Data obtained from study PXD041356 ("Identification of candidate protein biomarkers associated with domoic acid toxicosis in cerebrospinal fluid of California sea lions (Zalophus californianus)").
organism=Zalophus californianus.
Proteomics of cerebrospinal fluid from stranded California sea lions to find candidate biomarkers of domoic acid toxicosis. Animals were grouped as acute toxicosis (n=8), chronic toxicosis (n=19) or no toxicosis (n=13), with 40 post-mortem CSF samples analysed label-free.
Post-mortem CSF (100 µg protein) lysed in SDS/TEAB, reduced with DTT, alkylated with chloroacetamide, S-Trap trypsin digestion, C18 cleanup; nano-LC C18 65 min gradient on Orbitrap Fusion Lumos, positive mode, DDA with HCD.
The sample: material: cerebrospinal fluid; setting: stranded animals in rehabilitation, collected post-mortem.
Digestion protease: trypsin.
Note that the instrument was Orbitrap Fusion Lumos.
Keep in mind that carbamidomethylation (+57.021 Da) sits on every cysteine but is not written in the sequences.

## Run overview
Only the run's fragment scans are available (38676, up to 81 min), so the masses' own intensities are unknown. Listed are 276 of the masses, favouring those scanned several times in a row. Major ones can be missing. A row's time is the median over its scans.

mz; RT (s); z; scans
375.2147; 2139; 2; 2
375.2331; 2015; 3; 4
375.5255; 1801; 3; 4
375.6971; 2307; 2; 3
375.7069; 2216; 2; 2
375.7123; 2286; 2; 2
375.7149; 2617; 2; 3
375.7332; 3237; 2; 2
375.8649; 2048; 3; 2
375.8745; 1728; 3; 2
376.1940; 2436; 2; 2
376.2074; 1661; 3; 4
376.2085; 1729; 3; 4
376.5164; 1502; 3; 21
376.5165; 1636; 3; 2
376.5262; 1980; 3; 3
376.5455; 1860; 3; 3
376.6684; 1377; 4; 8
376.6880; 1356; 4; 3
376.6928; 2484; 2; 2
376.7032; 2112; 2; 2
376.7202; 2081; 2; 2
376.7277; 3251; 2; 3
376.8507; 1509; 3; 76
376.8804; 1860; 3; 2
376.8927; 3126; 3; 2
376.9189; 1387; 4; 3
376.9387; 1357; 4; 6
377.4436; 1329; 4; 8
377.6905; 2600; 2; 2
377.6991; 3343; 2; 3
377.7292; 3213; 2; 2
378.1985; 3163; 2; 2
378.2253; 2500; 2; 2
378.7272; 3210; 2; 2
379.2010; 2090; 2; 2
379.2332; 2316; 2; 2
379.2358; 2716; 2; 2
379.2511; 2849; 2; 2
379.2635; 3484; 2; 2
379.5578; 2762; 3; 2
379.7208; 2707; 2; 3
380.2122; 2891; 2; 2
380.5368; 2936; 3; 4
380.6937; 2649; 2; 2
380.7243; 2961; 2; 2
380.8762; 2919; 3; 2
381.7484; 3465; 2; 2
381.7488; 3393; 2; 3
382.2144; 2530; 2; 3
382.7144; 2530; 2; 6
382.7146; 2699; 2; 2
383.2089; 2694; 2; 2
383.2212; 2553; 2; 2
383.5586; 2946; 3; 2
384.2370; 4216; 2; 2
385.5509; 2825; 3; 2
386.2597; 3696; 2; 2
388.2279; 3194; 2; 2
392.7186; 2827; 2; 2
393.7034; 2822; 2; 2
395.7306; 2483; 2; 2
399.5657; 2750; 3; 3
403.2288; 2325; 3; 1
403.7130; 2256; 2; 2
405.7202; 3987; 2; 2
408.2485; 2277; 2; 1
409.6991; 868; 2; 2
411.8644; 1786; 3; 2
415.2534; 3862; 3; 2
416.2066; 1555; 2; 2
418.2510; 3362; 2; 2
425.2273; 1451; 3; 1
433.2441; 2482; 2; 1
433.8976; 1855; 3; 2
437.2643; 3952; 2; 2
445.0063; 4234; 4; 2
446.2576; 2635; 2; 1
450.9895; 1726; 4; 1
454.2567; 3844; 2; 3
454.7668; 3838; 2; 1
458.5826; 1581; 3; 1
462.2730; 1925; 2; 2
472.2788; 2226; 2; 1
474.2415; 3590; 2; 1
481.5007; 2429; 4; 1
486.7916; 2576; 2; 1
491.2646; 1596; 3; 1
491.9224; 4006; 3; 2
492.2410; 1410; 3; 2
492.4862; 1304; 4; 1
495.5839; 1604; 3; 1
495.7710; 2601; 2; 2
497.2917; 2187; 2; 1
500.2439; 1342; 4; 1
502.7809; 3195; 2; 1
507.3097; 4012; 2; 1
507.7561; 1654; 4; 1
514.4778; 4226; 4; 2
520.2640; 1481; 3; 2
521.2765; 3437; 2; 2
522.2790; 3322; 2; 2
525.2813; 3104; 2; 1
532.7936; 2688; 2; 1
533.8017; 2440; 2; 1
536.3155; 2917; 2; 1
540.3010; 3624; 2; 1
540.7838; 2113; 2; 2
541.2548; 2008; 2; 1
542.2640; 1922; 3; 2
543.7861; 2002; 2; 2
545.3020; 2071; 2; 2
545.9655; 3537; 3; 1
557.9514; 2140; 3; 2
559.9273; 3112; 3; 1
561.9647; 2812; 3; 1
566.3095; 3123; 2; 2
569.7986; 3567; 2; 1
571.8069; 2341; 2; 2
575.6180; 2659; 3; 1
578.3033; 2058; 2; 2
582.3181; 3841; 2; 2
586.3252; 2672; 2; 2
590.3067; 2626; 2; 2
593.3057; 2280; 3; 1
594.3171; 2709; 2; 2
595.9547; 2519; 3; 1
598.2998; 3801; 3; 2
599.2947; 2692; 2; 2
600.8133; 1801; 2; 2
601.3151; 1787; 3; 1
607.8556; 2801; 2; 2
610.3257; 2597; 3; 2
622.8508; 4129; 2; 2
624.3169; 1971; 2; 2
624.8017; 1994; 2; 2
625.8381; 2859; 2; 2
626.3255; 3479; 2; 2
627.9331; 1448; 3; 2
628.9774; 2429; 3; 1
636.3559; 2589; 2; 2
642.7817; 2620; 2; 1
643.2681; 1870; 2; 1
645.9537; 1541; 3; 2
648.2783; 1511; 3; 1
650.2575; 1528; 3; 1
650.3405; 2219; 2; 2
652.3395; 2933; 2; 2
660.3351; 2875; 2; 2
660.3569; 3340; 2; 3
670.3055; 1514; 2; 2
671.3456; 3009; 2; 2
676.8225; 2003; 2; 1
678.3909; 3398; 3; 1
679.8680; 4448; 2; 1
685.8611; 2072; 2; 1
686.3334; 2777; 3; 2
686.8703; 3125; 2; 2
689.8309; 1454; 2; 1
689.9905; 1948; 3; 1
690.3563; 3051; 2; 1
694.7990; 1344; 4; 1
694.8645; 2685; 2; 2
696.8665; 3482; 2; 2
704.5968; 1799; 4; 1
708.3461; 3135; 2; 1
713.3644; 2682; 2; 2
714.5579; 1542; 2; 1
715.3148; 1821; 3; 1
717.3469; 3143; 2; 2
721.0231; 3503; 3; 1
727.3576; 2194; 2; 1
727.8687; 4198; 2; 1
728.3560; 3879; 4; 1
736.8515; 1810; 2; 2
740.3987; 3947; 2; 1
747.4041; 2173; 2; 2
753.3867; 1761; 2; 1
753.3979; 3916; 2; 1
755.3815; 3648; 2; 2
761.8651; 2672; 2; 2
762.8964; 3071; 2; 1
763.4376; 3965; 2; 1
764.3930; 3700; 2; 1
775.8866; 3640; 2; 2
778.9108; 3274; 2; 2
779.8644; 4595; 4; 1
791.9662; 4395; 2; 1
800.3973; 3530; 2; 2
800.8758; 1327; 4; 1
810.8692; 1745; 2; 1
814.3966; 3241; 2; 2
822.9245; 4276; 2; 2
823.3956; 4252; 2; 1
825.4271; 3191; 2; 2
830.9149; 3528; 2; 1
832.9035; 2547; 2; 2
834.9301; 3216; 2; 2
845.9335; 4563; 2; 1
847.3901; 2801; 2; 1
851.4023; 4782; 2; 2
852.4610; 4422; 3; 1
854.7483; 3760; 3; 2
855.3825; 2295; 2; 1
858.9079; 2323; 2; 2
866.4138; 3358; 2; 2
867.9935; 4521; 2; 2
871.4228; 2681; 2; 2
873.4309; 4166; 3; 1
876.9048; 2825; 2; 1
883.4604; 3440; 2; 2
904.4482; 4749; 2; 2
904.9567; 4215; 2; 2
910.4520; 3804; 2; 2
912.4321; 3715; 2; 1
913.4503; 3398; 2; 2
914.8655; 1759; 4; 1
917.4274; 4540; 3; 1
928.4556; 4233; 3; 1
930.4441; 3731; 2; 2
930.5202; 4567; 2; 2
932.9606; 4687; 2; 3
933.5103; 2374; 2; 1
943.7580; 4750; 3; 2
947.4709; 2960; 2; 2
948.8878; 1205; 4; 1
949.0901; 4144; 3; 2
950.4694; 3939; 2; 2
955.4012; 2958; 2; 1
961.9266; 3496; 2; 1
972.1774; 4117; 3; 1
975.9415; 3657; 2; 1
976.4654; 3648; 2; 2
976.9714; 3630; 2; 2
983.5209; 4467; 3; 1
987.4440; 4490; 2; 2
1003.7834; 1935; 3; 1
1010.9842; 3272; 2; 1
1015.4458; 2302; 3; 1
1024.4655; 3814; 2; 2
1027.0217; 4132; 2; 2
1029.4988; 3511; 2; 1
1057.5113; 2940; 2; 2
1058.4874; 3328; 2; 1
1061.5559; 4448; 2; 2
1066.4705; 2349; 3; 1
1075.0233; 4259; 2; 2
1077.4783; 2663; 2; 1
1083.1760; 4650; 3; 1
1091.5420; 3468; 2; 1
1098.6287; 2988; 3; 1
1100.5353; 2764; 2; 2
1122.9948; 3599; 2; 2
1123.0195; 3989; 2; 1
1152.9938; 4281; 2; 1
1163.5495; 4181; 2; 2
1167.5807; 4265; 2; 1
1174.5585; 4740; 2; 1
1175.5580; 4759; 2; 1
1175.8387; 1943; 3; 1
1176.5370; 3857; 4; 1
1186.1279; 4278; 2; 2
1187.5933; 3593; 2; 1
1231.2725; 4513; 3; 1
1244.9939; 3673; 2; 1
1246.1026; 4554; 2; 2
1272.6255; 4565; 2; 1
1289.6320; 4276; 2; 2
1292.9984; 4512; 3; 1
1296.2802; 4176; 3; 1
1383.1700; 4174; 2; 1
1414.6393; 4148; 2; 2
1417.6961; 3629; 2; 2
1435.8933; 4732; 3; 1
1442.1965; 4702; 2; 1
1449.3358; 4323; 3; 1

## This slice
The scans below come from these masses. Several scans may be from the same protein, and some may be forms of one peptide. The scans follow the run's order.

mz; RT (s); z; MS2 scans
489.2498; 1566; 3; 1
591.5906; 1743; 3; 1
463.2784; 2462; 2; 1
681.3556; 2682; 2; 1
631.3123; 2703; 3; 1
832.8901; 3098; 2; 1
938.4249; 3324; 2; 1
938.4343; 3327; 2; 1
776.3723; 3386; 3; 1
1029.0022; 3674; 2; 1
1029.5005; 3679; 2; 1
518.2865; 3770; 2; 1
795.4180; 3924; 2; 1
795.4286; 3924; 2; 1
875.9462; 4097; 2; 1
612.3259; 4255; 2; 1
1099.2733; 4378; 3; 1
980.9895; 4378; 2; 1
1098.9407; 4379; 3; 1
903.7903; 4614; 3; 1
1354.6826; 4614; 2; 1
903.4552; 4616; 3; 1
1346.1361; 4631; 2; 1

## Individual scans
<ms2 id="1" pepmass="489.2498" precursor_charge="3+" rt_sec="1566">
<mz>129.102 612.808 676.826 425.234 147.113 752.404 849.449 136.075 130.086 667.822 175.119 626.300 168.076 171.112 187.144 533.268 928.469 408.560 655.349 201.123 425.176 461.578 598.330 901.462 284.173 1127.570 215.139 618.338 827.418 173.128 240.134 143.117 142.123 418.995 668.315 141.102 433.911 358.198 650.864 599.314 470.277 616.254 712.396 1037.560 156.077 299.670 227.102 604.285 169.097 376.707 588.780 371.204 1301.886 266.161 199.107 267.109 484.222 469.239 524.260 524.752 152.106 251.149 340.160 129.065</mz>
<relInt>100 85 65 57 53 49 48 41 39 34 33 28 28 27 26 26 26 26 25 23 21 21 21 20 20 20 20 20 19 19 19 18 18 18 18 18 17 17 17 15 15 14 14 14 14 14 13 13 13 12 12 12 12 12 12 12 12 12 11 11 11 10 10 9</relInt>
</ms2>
Peak assignments: 147.11 y1+, 284.17 y2+, 371.20 y3+, 470.28 y4+, 599.31 y5+, 712.40 y6+, 827.42 y7+, 928.47 y8+, 533.27 y9++, 626.30 y11++, 676.83 y12++, 215.14 b2+, 129.10 y1-H2O+, 130.09 y1-NH3+, 266.16 y2-H2O+, 524.26 y9-H2O++, 524.75 y9-NH3++, 588.78 y10-H2O++, 667.82 y12-H2O++, 668.32 y12-NH3++, 187.14 a2+, 425.18 internal-TGEH
Peptide call: LTGEHTDLEVSHK, 99%

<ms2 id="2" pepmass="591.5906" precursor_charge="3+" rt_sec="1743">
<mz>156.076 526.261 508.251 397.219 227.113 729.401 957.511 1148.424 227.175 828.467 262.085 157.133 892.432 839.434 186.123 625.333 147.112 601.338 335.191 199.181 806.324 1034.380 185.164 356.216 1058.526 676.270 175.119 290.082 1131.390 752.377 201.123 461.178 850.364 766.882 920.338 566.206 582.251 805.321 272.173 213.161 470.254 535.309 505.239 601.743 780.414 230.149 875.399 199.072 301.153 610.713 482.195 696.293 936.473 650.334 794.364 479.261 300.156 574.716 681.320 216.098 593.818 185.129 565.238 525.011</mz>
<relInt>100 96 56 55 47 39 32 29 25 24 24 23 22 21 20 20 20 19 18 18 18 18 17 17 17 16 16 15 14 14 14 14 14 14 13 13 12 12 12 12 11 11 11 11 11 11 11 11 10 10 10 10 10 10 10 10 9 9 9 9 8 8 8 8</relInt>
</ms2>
Peak assignments: 156.08 y1+, 227.11 y2+, 397.22 y4+, 526.26 y5+, 625.33 y6+, 186.12 b2+, 301.15 b3+, 461.18 b4+, 676.27 b6+, 920.34 b8+, 1034.38 b9+, 1148.42 b10+, 574.72 b10++, 508.25 y5-H2O+, 1131.39 b10-NH3+, 566.21 b10-NH3++, 157.13 internal-LA-CO, 185.13 internal-LA, 216.10 internal-SQ, 300.16 internal-EGL
Peptide call: GKDCSQEDNNVEGLAH, 99%

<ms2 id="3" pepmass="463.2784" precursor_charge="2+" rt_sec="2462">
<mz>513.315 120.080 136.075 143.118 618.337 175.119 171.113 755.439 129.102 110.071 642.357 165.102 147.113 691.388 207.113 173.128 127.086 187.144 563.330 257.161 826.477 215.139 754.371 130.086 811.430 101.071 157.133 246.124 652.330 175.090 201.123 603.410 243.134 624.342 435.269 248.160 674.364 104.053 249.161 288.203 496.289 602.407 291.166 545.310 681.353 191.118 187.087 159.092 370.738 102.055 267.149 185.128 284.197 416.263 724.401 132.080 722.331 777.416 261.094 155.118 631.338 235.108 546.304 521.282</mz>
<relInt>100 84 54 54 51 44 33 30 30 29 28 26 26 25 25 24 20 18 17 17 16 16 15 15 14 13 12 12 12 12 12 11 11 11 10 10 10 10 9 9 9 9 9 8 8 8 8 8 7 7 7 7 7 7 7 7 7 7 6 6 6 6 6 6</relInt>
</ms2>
Peak assignments: 175.12 y1+, 288.20 y2+, 416.26 y4+, 513.32 y5+, 257.16 y5++, 642.36 y6+, 755.44 y7+, 826.48 y8+, 171.11 b2+, 284.20 b3+, 496.29 y5-NH3+, 624.34 y6-H2O+, 143.12 a2+, 102.06 imm(E)
Peptide call: VAIEPGALR, 99%

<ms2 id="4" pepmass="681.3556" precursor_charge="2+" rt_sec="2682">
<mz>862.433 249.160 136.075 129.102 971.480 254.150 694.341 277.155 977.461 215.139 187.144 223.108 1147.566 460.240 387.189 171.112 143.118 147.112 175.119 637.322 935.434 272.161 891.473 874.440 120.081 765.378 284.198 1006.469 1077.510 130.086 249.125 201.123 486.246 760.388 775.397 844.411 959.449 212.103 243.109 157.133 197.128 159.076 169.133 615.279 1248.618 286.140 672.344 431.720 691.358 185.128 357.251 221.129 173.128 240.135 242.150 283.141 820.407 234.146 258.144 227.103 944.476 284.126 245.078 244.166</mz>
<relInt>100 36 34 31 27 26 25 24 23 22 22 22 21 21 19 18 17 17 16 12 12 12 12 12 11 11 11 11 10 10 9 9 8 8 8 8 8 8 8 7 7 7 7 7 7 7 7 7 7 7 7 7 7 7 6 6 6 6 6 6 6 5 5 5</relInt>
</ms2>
Peak assignments: 147.11 y1+, 637.32 y5+, 694.34 y6+, 765.38 y7+, 862.43 y8+, 431.72 y8++, 977.46 y9+, 1147.57 y11+, 1248.62 y12+, 215.14 b2+, 272.16 b3+, 129.10 y1-H2O+, 130.09 y1-NH3+, 959.45 y9-H2O+, 197.13 b2-H2O+, 254.15 b3-H2O+, 187.14 a2+, 244.17 a3+, 672.34 p-H2O++, 143.12 internal-GL-CO, 159.08 internal-TG, 171.11 internal-GL, 227.10 internal-PE, 284.13 internal-DPA, 286.14 internal-GLD, 387.19 internal-TGLD, 615.28 internal-PAGPEY, 136.08 imm(Y)
Peptide call: ITGLDPAGPEYTK, 99%

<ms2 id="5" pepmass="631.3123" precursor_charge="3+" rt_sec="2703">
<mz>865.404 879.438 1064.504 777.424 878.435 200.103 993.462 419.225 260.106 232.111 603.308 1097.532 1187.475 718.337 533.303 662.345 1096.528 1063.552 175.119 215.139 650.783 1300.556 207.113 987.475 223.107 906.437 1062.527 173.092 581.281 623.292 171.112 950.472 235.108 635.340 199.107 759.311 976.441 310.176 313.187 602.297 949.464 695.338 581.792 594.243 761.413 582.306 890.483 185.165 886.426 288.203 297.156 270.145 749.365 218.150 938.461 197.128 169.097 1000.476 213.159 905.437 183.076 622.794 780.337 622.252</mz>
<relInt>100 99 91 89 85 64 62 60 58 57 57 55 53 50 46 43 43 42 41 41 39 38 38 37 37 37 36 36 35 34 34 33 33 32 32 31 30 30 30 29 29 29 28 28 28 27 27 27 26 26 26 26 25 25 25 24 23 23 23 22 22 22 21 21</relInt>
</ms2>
Peak assignments: 310.18 y2+, 635.34 y5+, 1096.53 y10+, 602.30 b5+, 950.47 b9+, 1097.53 y10+ iso1
Peptide call: VKQDMPPPGGYSPIDYK, 55%
Likely co-fragmented peptide: FSVCVLGDQQHCDEAK, 3+, precursor 631.62. Ions: 218.15 y2+, 235.11 b2+, 622.25 y5+, 759.31 y6+, 1187.48 y10+, 1300.56 y11+

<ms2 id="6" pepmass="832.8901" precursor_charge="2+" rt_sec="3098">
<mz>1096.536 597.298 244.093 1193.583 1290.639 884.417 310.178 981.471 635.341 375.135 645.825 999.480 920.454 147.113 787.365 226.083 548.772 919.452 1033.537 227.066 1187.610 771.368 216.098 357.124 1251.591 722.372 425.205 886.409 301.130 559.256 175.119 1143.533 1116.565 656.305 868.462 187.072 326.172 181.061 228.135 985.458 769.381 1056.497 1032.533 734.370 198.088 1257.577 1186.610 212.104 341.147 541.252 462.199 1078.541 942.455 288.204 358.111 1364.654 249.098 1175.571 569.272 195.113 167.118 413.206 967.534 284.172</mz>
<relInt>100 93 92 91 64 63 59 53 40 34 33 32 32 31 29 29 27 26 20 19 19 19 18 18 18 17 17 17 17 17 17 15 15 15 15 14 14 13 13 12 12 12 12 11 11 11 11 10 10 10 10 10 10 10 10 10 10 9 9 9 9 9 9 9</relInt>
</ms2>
Peak assignments: 147.11 y1+, 310.18 y2+, 425.21 y3+, 635.34 y5+, 722.37 y6+, 942.46 y8+, 999.48 y9+, 1096.54 y10+, 548.77 y10++, 1193.58 y11+, 597.30 y11++, 1290.64 y12+, 645.83 y12++, 244.09 b2+, 375.14 b3+, 981.47 y9-H2O+, 1175.57 y11-H2O+, 226.08 b2-H2O+, 227.07 b2-NH3+, 357.12 b3-H2O+, 358.11 b3-NH3+, 216.10 a2+, 167.12 internal-PP-CO, 195.11 internal-PP, 212.10 internal-PGG, 326.17 internal-PID, 413.21 internal-SPID, 462.20 internal-PGGYS, 559.26 internal-PPGGYS, 569.27 internal-PPPGGY
Peptide call: QDMPPPGGYSPIDYK, 99%

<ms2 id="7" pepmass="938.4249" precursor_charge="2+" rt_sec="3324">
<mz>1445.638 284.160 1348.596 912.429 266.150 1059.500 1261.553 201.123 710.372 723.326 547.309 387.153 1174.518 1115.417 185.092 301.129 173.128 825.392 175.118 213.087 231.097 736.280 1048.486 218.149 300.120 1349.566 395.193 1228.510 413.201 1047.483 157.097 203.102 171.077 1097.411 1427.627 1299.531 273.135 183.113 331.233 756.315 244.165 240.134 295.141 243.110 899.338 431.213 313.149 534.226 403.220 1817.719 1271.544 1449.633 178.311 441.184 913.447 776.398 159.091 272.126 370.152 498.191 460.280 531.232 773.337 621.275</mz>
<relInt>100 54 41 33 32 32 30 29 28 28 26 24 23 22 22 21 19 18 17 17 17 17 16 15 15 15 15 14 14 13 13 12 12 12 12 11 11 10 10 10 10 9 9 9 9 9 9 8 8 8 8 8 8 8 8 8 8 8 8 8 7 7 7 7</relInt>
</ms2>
Peak assignments: 218.15 y2+, 331.23 y3+, 460.28 y4+, 547.31 y5+, 710.37 y6+, 825.39 y7+, 912.43 y8+, 1059.50 y9+, 1174.52 y10+, 1261.55 y11+, 1348.60 y12+, 1445.64 y13+, 723.33 y13++, 201.12 b2+, 431.21 b4+, 1427.63 y13-H2O+, 183.11 b2-H2O+, 284.16 b3-H2O+, 413.20 b4-H2O+, 173.13 a2+, 403.22 a4+, 157.10 internal-PS-CO, 185.09 internal-PS, 203.10 internal-TE-CO, 213.09 internal-TE-H2O, 231.10 internal-TE, 272.13 internal-PSS, 387.15 internal-PSSD
Peptide call: LSTEPSSDFSDYSEIAK, 90%

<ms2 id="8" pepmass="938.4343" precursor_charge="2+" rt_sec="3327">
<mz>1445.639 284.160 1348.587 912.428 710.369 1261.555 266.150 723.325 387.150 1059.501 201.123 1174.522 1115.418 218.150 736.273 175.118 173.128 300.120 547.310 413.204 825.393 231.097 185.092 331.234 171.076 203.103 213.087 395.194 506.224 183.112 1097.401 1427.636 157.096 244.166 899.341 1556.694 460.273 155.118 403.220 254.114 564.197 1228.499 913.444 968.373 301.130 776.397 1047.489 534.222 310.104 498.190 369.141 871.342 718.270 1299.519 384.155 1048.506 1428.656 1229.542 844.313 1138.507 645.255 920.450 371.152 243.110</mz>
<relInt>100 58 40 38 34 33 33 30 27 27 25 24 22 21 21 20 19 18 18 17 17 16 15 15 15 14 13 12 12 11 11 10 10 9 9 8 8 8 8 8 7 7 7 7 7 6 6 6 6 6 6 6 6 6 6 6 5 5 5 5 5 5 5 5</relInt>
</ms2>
Same precursor as scan 7 and at about the same time. Recurring here: that scan's y7+, y8+, y9+, y10+, y11+, y12+, y13+ and y13++.
Peak assignments: 218.15 y2+, 331.23 y3+, 460.27 y4+, 547.31 y5+, 710.37 y6+, 825.39 y7+, 912.43 y8+, 1059.50 y9+, 1174.52 y10+, 1261.56 y11+, 1348.59 y12+, 1445.64 y13+, 723.33 y13++, 201.12 b2+, 1427.64 y13-H2O+, 183.11 b2-H2O+, 284.16 b3-H2O+, 413.20 b4-H2O+, 173.13 a2+, 157.10 internal-PS-CO, 185.09 internal-PS, 203.10 internal-TE-CO, 213.09 internal-TE-H2O, 231.10 internal-TE, 387.15 internal-PSSD, 534.22 internal-PSSDF
Peptide call: LSTEPSSDFSDYSEIAK, 99%

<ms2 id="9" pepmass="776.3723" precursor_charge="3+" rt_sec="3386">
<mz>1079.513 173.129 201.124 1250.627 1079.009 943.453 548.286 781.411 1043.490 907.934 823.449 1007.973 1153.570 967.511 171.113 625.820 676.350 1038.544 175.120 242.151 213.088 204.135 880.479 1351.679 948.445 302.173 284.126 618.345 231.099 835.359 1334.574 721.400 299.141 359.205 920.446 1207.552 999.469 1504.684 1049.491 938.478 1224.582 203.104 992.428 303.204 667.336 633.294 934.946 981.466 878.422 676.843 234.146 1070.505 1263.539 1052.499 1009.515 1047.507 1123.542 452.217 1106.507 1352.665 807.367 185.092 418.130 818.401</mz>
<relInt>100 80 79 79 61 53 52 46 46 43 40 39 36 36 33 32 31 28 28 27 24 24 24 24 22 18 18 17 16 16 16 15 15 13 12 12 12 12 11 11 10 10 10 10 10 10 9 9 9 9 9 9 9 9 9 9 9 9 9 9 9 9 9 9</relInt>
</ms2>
Peak assignments: 175.12 y1+, 548.29 y4+, 823.45 y6+, 938.48 y7+, 1009.52 y8+, 907.93 y14++, 943.45 y15++, 1007.97 y16++, 1043.49 y17++, 1079.01 y18++, 171.11 b2+, 242.15 b3+, 1504.68 b14+, 934.95 y15-NH3++, 999.47 y16-NH3++, 1070.51 y18-NH3++, 1079.51 y18++ iso1
Peptide call: GIAAEAPMREEYADFKPFER, 90%
Likely co-fragmented peptide: TVTPDASVYSDIVGK, 2+, precursor 776.40. Ions: 201.12 b2+, 204.14 y2+, 302.17 b3+, 303.20 y3+, 618.35 y6+, 781.41 y7+, 880.48 y8+, 967.51 y9+, 1038.54 y10+, 1250.63 y12+, 1351.68 y13+

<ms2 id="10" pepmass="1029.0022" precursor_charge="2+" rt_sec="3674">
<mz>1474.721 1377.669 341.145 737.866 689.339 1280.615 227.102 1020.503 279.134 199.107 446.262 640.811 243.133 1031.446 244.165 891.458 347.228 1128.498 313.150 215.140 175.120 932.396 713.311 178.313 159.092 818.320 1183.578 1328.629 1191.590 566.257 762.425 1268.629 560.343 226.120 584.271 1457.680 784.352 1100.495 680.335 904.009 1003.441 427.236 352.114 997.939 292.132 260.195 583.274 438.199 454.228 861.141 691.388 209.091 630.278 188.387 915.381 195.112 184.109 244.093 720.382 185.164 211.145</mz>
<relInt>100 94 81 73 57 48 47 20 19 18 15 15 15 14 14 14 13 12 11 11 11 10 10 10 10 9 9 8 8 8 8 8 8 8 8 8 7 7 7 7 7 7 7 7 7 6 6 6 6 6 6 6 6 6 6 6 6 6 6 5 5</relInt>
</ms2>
Peak assignments: 260.20 y2+, 347.23 y3+, 560.34 y5+, 691.39 y6+, 762.43 y7+, 891.46 y8+, 1020.50 y9+, 1183.58 y10+, 1280.62 y11+, 640.81 y11++, 1377.67 y12+, 689.34 y12++, 1474.72 y13+, 737.87 y13++, 243.13 b2+, 583.27 b5+, 680.34 b6+, 1457.68 y13-NH3+, 215.14 a2+, 195.11 internal-PP, 199.11 internal-EP-CO, 209.09 internal-EP-H2O, 227.10 internal-EP, 244.09 internal-EN, 341.15 internal-PEN, 438.20 internal-PENP, 584.27 internal-PPPYE, 713.31 internal-PPPYEE
Peptide call: LEPENPPPYEEAMNVSLK, 99%

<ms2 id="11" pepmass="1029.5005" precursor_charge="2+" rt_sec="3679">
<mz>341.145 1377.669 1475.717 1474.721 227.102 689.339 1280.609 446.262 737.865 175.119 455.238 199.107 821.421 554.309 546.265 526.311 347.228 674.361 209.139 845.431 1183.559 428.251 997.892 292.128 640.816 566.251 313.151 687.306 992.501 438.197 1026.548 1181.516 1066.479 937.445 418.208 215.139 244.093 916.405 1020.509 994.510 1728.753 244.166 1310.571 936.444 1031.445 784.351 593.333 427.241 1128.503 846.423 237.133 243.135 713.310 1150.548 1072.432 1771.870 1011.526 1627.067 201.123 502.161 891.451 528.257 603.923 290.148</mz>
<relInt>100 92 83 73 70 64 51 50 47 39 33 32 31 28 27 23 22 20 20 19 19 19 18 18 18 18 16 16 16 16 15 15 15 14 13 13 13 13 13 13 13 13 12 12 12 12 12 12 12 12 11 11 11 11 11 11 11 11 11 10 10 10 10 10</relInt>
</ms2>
Peak assignments: 347.23 y3+, 891.45 y8+, 1020.51 y9+, 1183.56 y10+, 1280.61 y11+, 640.82 y11++, 1377.67 y12+, 689.34 y12++, 1474.72 y13+, 737.87 y13++, 243.14 b2+, 674.36 y6-NH3+, 566.25 b5-NH3+, 215.14 a2+, 341.15 internal-PEN, 438.20 internal-PENP, 713.31 internal-PPPYEE, 1475.72 y13+ iso1
Peptide call: LEPENPPPYEEAMNVSLK picked at isotope +1, 85%

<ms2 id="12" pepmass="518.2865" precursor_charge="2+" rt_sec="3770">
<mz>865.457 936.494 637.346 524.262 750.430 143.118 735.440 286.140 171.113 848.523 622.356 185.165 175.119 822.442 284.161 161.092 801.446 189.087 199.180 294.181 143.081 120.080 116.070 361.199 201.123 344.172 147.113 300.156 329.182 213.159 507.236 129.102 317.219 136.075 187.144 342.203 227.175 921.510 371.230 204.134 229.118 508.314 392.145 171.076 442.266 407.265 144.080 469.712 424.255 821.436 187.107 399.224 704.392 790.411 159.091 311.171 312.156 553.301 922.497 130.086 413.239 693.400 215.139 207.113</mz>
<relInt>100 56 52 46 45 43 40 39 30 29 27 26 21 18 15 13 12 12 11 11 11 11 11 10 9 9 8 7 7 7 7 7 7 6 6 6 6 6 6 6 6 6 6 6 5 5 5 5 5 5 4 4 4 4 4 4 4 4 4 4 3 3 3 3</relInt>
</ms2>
Peak assignments: 175.12 y1+, 361.20 y2+, 524.26 y3+, 637.35 y4+, 750.43 y5+, 865.46 y6+, 936.49 y7+, 171.11 b2+, 286.14 b3+, 399.22 b4+, 344.17 y2-NH3+, 507.24 y3-NH3+, 143.12 a2+, 371.23 a4+, 199.18 internal-LL-CO, 201.12 internal-DL-CO, 227.18 internal-LL, 229.12 internal-DL, 300.16 internal-ADL, 342.20 internal-DLL, 413.24 internal-ADLL, 136.08 imm(Y), 159.09 imm(W)
Peptide call: VADLLYWR, 99%
Likely co-fragmented peptide: STLINTLFK, 2+, precursor 518.81. Ions: 147.11 y1+, 189.09 b2+, 294.18 y2+, 407.27 y3+, 508.31 y4+, 622.36 y5+, 735.44 y6+, 848.52 y7+

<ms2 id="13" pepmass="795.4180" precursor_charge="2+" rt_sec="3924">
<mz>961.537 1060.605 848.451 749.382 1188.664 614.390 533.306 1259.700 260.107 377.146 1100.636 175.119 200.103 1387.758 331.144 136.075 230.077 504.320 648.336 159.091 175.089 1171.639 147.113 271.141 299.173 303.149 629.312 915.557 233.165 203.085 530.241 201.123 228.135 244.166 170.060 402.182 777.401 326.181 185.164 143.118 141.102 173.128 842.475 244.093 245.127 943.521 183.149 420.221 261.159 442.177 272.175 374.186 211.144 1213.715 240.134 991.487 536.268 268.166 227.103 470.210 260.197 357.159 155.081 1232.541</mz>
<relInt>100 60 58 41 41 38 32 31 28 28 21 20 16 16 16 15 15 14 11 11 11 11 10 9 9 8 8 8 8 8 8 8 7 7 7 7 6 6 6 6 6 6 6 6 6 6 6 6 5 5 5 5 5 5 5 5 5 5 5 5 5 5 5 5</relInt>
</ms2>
Peak assignments: 175.12 y1+, 420.22 y4+, 533.31 y5+, 648.34 y6+, 749.38 y7+, 848.45 y8+, 961.54 y9+, 1060.61 y10+, 1188.66 y11+, 1259.70 y12+, 1387.76 y14+, 203.09 b2+, 260.11 b3+, 331.14 b4+, 402.18 b5+, 530.24 b6+, 629.31 b7+, 245.13 y2-NH3+, 943.52 y9-H2O+, 1171.64 y11-NH3+, 175.09 a2+, 303.15 a4+, 374.19 a5+, 173.13 internal-VT-CO, 200.10 internal-AQ, 201.12 internal-VT, 228.14 internal-QV, 271.14 internal-AAQ, 299.17 internal-AQV
Peptide call: AMGAAQVLVTDLSASR, 90%

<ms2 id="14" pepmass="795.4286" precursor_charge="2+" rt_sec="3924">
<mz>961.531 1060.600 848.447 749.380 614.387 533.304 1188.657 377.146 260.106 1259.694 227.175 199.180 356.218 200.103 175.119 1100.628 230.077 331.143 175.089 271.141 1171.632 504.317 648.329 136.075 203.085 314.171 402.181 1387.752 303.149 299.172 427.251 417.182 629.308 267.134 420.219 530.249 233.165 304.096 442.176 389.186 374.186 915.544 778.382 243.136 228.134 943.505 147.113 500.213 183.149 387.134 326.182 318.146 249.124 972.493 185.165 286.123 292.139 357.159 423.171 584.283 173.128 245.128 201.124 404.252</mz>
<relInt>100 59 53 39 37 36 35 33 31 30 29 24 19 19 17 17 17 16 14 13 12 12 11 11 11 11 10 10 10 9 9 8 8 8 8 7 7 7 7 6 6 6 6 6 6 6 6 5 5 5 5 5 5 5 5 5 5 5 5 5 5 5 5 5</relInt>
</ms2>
The same precursor as scan 13 and at about the same time. The peaks in common include scan 13's y6+, y7+, y8+, y9+, y10+, y11+, y12+ and y14+.
Peak assignments: 175.12 y1+, 420.22 y4+, 533.30 y5+, 648.33 y6+, 749.38 y7+, 848.45 y8+, 961.53 y9+, 1060.60 y10+, 1188.66 y11+, 1259.69 y12+, 1387.75 y14+, 203.09 b2+, 260.11 b3+, 331.14 b4+, 402.18 b5+, 629.31 b7+, 245.13 y2-NH3+, 1171.63 y11-NH3+, 175.09 a2+, 303.15 a4+, 374.19 a5+, 173.13 internal-VT-CO, 200.10 internal-AQ, 201.12 internal-VT, 228.13 internal-QV, 271.14 internal-AAQ, 299.17 internal-AQV
Peptide call: AMGAAQVLVTDLSASR, 90%

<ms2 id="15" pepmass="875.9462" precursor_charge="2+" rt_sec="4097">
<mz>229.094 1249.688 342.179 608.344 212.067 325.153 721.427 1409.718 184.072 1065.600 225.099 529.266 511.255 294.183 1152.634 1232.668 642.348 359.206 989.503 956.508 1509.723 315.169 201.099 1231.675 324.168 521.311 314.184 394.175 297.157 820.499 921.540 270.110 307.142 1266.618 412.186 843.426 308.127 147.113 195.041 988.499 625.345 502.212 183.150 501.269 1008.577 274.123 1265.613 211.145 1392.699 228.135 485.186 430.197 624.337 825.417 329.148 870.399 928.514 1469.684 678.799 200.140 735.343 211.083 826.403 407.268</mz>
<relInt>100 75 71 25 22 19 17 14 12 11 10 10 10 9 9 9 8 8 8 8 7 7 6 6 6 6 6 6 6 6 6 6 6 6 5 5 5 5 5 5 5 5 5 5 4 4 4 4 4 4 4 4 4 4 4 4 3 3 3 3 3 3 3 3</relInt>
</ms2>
Peak assignments: 147.11 y1+, 294.18 y2+, 407.27 y3+, 521.31 y4+, 608.34 y5+, 721.43 y6+, 820.50 y7+, 921.54 y8+, 1008.58 y9+, 1065.60 y10+, 1152.63 y11+, 1249.69 y12+, 625.35 y12++, 1409.72 y13+, 229.09 b2+, 342.18 b3+, 502.21 b4+, 1231.68 y12-H2O+, 1232.67 y12-NH3+, 1392.70 y13-NH3+, 211.08 b2-H2O+, 212.07 b2-NH3+, 324.17 b3-H2O+, 325.15 b3-NH3+, 485.19 b4-NH3+, 201.10 a2+, 314.18 a3+, 200.14 internal-NL-CO, 228.14 internal-NL, 274.12 internal-LC, 297.16 internal-ISN-H2O, 315.17 internal-ISN, 329.15 internal-PSGS, 430.20 internal-PSGST, 529.27 internal-PSGSTV
Peptide call: NNLCPSGSTVISNLFK, 99%

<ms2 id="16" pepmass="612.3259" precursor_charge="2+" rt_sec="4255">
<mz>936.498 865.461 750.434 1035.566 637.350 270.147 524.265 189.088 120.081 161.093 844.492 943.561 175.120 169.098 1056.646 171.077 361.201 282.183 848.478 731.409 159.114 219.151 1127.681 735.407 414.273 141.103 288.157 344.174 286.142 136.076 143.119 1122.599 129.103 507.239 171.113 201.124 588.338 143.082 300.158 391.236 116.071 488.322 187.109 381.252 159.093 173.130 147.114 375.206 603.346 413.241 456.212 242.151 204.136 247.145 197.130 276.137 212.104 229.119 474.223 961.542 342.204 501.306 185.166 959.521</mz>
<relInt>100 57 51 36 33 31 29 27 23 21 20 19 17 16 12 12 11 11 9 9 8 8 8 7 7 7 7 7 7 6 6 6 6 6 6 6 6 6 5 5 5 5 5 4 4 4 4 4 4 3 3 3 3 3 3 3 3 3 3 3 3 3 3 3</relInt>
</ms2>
Compared with scan 12, the neutral mass is about 188.08 Da heavier. Recurring here: scan 12's y1+, y2+, y3+, y4+, y5+, y6+ and y7+. Moved by the same mass: scan 12's b3+ to 474.22 (b5+ here).
Peak assignments: 175.12 y1+, 361.20 y2+, 524.27 y3+, 637.35 y4+, 750.43 y5+, 865.46 y6+, 936.50 y7+, 1035.57 y8+, 1122.60 y9+, 189.09 b2+, 288.16 b3+, 474.22 b5+, 344.17 y2-NH3+, 507.24 y3-NH3+, 171.08 b2-H2O+, 270.15 b3-H2O+, 456.21 b5-H2O+, 161.09 a2+, 143.12 internal-VA-CO, 159.11 internal-SV-CO, 169.10 internal-SV-H2O, 171.11 internal-VA, 187.11 internal-SV, 201.12 internal-DL-CO, 229.12 internal-DL, 286.14 internal-VAD, 300.16 internal-ADL, 342.20 internal-DLL, 413.24 internal-ADLL, 136.08 imm(Y), 159.09 imm(W)
Peptide call: TSVADLLYWR, 99%

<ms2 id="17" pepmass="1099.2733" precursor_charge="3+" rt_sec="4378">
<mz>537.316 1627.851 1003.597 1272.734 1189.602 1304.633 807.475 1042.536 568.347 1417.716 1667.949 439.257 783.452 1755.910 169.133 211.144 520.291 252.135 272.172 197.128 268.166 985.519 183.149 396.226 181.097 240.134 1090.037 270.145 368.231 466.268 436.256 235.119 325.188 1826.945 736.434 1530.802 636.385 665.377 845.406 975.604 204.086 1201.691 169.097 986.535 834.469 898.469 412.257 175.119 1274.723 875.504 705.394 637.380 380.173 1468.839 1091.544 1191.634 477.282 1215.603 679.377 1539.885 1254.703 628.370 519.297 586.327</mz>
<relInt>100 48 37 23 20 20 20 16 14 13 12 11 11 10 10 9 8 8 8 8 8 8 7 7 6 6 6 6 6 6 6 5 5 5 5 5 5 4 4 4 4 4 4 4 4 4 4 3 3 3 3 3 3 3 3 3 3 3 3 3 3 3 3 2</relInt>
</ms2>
Peak assignments: 175.12 y1+, 272.17 y2+, 537.32 y5+, 636.39 y6+, 783.45 y7+, 898.47 y8+, 985.52 y9+, 1042.54 y10+, 1189.60 y11+, 1304.63 y12+, 1417.72 y13+, 1530.80 y14+, 1627.85 y15+, 1755.91 y17+, 1826.95 y18+, 568.35 b6+, 736.43 b8+, 807.48 b9+, 1003.60 b11+, 1201.69 b13+, 1272.73 b14+, 1468.84 b16+, 1539.89 b17+, 1667.95 b19+, 834.47 b19++, 520.29 y5-NH3+, 975.60 a11+, 169.10 internal-PA, 169.13 internal-PV-CO, 183.15 internal-LP-CO, 197.13 internal-PV, 211.14 internal-LP, 240.13 internal-PAA, 252.14 internal-PAT-H2O, 268.17 internal-GLP, 270.15 internal-PAT, 325.19 internal-PVAG, 396.23 internal-PVAGA, 436.26 internal-PAAPV, 439.26 internal-PLLD, 466.27 internal-PVPTA, 586.33 internal-PLLDF
Peptide call: KPATGLPAAPVPTAPVAGAPLLDFGSDFVPPAPR picked at isotope +1, 99%

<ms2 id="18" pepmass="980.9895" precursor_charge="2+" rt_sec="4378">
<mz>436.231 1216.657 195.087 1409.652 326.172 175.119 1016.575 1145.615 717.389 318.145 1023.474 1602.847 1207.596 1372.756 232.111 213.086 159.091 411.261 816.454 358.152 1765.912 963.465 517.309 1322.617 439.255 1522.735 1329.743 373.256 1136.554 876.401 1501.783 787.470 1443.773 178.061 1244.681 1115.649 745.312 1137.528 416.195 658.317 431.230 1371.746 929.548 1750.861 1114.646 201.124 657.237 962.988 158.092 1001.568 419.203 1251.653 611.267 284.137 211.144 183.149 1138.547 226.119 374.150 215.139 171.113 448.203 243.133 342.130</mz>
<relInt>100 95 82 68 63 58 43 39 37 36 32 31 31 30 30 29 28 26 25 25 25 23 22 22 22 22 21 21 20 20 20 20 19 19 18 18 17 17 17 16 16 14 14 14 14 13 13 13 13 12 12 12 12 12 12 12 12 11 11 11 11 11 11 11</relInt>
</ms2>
Peak assignments: 175.12 y1+, 876.40 y7+, 1023.47 y8+, 1136.55 y9+, 1207.60 y10+, 1322.62 y11+, 1409.65 y12+, 1522.74 y13+, 1750.86 y15+, 211.14 b2+, 326.17 b3+, 439.26 b4+, 158.09 y1-NH3+, 183.15 a2+, 411.26 a4+
Peptide call: LPDLISDALFCNGQIER, 90%

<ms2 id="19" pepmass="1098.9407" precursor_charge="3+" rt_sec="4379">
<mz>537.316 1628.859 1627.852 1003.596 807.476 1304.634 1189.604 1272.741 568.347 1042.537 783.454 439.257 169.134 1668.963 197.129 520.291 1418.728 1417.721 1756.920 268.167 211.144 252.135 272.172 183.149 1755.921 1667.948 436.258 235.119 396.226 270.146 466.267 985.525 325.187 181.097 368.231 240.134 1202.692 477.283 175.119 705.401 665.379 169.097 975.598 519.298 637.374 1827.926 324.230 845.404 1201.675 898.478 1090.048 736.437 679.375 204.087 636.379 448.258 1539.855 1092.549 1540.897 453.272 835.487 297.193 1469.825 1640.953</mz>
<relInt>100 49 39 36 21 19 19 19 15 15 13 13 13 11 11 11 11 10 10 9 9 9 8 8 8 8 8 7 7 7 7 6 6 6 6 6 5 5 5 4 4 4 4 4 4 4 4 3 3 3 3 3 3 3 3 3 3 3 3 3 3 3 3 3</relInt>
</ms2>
Peak assignments: 175.12 y1+, 272.17 y2+, 537.32 y5+, 636.38 y6+, 783.45 y7+, 898.48 y8+, 985.53 y9+, 1042.54 y10+, 1189.60 y11+, 1304.63 y12+, 1417.72 y13+, 1627.85 y15+, 1755.92 y17+, 297.19 b3+, 568.35 b6+, 736.44 b8+, 807.48 b9+, 1003.60 b11+, 1272.74 b14+, 1667.95 b19+, 520.29 y5-NH3+, 975.60 a11+, 169.10 internal-PA, 169.13 internal-PV-CO, 183.15 internal-LP-CO, 197.13 internal-PV, 211.14 internal-LP, 240.13 internal-PAA, 252.14 internal-PAT-H2O, 268.17 internal-GLP, 270.15 internal-PAT, 324.23 internal-PLL, 325.19 internal-PVAG, 396.23 internal-PVAGA, 436.26 internal-PAAPV, 439.26 internal-PLLD, 466.27 internal-PVPTA, 1418.73 y13+ iso1, 1628.86 y15+ iso1, 1668.96 b19+ iso1, 1756.92 y17+ iso1
Peptide call: KPATGLPAAPVPTAPVAGAPLLDFGSDFVPPAPR, 99%

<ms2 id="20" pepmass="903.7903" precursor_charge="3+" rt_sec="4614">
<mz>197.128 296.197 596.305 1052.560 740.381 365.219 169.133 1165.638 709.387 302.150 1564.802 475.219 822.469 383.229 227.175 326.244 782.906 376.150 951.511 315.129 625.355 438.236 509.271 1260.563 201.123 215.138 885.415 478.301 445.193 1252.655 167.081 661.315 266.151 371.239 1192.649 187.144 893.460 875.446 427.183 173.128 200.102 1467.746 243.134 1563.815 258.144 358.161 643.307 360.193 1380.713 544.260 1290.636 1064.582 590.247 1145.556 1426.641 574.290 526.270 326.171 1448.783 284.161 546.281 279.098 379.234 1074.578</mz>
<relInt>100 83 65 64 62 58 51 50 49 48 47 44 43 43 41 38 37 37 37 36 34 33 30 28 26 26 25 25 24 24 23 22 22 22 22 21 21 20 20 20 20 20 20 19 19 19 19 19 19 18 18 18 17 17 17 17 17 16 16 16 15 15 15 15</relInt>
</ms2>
Peak assignments: 438.24 y3+, 509.27 y4+, 596.31 y5+, 709.39 y6+, 822.47 y7+, 951.51 y8+, 1052.56 y9+, 1165.64 y10+, 1448.78 y13+, 1563.82 y14+, 200.10 b2+, 315.13 b3+, 1260.56 b12+, 258.14 y2-NH3+, 1426.64 b14-H2O+, 266.15 internal-PSV-H2O, 284.16 internal-PSV, 358.16 internal-LED
Peptide call: AQDLGDTTTLEDPSVITEILSAYQK picked at isotope +1, 99%

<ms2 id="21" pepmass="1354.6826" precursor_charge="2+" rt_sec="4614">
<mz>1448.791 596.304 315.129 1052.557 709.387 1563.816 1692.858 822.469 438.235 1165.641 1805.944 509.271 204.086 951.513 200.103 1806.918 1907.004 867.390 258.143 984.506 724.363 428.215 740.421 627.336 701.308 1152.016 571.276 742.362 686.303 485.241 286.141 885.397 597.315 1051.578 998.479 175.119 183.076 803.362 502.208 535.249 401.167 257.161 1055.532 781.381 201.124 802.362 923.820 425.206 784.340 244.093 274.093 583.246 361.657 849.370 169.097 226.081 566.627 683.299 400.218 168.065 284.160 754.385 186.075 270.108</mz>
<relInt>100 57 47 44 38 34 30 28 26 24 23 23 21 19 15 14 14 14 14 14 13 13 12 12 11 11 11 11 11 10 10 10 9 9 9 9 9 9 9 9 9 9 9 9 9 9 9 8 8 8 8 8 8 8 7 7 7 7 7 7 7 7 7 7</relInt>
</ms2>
Peak assignments: 438.24 y3+, 509.27 y4+, 596.30 y5+, 709.39 y6+, 822.47 y7+, 951.51 y8+, 1052.56 y9+, 1165.64 y10+, 1448.79 y13+, 1563.82 y14+, 1692.86 y15+, 1805.94 y16+, 1907.00 y17+, 200.10 b2+, 315.13 b3+, 428.22 b4+, 485.24 b5+, 701.31 b7+, 802.36 b8+, 257.16 y2-H2O+, 258.14 y2-NH3+, 183.08 b2-NH3+, 583.25 b6-NH3+, 683.30 b7-H2O+, 784.34 b8-H2O+, 885.40 b9-H2O+, 998.48 b10-H2O+, 400.22 a4+, 201.12 internal-LS, 244.09 internal-QD, 284.16 internal-PSV, 286.14 internal-DLG, 401.17 internal-DLGD, 627.34 internal-PSVITE
Peptide call: AQDLGDTTTLEDPSVITEILSAYQK, 99%

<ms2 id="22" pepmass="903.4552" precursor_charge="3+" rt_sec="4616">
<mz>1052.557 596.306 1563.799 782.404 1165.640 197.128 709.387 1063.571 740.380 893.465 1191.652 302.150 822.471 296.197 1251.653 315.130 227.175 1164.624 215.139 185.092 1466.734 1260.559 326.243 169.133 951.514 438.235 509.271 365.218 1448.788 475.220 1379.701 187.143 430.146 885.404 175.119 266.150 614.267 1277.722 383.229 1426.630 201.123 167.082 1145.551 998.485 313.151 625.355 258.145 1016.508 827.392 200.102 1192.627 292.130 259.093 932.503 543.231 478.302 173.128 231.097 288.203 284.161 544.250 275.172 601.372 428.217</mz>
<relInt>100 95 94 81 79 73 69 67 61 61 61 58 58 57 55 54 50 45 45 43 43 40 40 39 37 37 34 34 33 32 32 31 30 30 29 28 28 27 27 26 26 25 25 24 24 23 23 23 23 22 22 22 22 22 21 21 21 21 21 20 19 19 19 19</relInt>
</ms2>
The same neutral mass as scan 21, in a different charge state and at about the same time. Shared peaks include that scan's y5+, y6+, y7+, y8+, y9+, y10+, y13+ and y14+.
Peak assignments: 275.17 y2+, 438.24 y3+, 509.27 y4+, 596.31 y5+, 709.39 y6+, 822.47 y7+, 951.51 y8+, 1052.56 y9+, 1165.64 y10+, 1448.79 y13+, 1563.80 y14+, 782.40 y14++, 200.10 b2+, 315.13 b3+, 428.22 b4+, 1016.51 b10+, 1145.55 b11+, 1260.56 b12+, 258.15 y2-NH3+, 885.40 b9-H2O+, 998.49 b10-H2O+, 1426.63 b14-H2O+, 167.08 internal-PS-H2O, 173.13 internal-LS-CO, 185.09 internal-PS, 187.14 internal-TL-CO, 197.13 internal-TL-H2O, 201.12 internal-LS, 215.14 internal-TL, 227.18 internal-IL, 231.10 internal-TE, 266.15 internal-PSV-H2O, 284.16 internal-PSV, 292.13 internal-YQ
Peptide call: AQDLGDTTTLEDPSVITEILSAYQK, 99%

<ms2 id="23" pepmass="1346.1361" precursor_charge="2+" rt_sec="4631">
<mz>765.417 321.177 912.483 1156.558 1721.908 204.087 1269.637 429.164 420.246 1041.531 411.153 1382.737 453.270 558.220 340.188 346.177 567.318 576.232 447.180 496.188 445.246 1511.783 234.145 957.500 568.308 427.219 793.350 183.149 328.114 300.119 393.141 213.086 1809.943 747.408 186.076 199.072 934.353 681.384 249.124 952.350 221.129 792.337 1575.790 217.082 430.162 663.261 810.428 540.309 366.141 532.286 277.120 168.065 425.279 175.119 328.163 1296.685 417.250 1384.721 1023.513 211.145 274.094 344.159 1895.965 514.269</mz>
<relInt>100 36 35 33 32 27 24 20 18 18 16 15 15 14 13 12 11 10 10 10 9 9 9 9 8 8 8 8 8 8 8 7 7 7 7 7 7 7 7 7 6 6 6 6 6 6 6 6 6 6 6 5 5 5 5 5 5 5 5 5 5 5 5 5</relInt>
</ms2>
Peak assignments: 234.15 y2+, 321.18 y3+, 420.25 y4+, 567.32 y5+, 765.42 y7+, 912.48 y8+, 1041.53 y9+, 1156.56 y10+, 1269.64 y11+, 1382.74 y12+, 1511.78 y13+, 1721.91 y15+, 1895.97 y17+, 217.08 b2+, 447.18 b4+, 747.41 y7-H2O+, 1023.51 y9-H2O+, 199.07 b2-H2O+, 328.11 b3-H2O+, 429.16 b4-H2O+, 576.23 b5-H2O+, 663.26 b6-H2O+, 952.35 b9-H2O+, 183.15 internal-PI-CO, 211.15 internal-PI, 221.13 internal-TF-CO, 249.12 internal-TF, 277.12 internal-EF, 340.19 internal-PIE, 346.18 internal-FPT, 427.22 internal-SPIE, 445.25 internal-PTFV, 453.27 internal-PIEI, 681.38 internal-PIEIID
Peptide call: ESETFSDSSPIEIIDEFPTFVSSK, 99%

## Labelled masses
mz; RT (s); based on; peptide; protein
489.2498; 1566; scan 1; LTGEHTDLEVSHK; RTN4
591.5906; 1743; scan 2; GKDCSQEDNNVEGLAH; NRXN1
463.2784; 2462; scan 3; VAIEPGALR; SORD
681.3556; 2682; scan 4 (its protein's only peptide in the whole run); ITGLDPAGPEYTK; PLA1A (rests on one peptide)
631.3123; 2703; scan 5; VKQDMPPPGGYSPIDYK (uncertain); NDUFA13, if the peptide is right
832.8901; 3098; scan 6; QDMPPPGGYSPIDYK; NDUFA13
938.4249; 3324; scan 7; LSTEPSSDFSDYSEIAK; RTN4
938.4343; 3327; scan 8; LSTEPSSDFSDYSEIAK; RTN4
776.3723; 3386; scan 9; GIAAEAPMREEYADFKPFER; RTN4
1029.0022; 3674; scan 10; LEPENPPPYEEAMNVSLK; RTN4
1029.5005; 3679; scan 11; LEPENPPPYEEAMNVSLK picked at isotope +1; RTN4
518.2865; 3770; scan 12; VADLLYWR; RTN4
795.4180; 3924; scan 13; AMGAAQVLVTDLSASR; SORD
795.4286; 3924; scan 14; AMGAAQVLVTDLSASR; SORD
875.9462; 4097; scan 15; NNLCPSGSTVISNLFK; CD81
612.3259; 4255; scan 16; TSVADLLYWR; RTN4
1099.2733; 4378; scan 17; KPATGLPAAPVPTAPVAGAPLLDFGSDFVPPAPR picked at isotope +1; RTN4
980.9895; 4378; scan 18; LPDLISDALFCNGQIER; NRXN1
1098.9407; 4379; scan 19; KPATGLPAAPVPTAPVAGAPLLDFGSDFVPPAPR; RTN4
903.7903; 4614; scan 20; AQDLGDTTTLEDPSVITEILSAYQK picked at isotope +1; ACSS1
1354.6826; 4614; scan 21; AQDLGDTTTLEDPSVITEILSAYQK; ACSS1
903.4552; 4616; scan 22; AQDLGDTTTLEDPSVITEILSAYQK; ACSS1
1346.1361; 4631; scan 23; ESETFSDSSPIEIIDEFPTFVSSK; RTN4

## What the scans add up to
- Scans 1, 7, 8, 9, 10, 11, 12, 16, 17, 19 and 23: 8 peptides of Reticulon (RTN4, A0A6J2FHS8). These scans cover residues 60-93, 373-392, 654-671, 710-726, 859-882, 889-901 and 1007-1016 of its 1196 residues.
- Scans 2 and 18: 2 peptides of Neurexin-1 (NRXN1, A0A6J2FE81). These scans cover residues 252-267 and 1062-1078 of its 1507 residues.
- Scans 3, 13 and 14: 2 peptides of Sorbitol dehydrogenase (SORD, A0A6J2BBM3). These scans cover residues 91-99 and 193-208 of its 356 residues.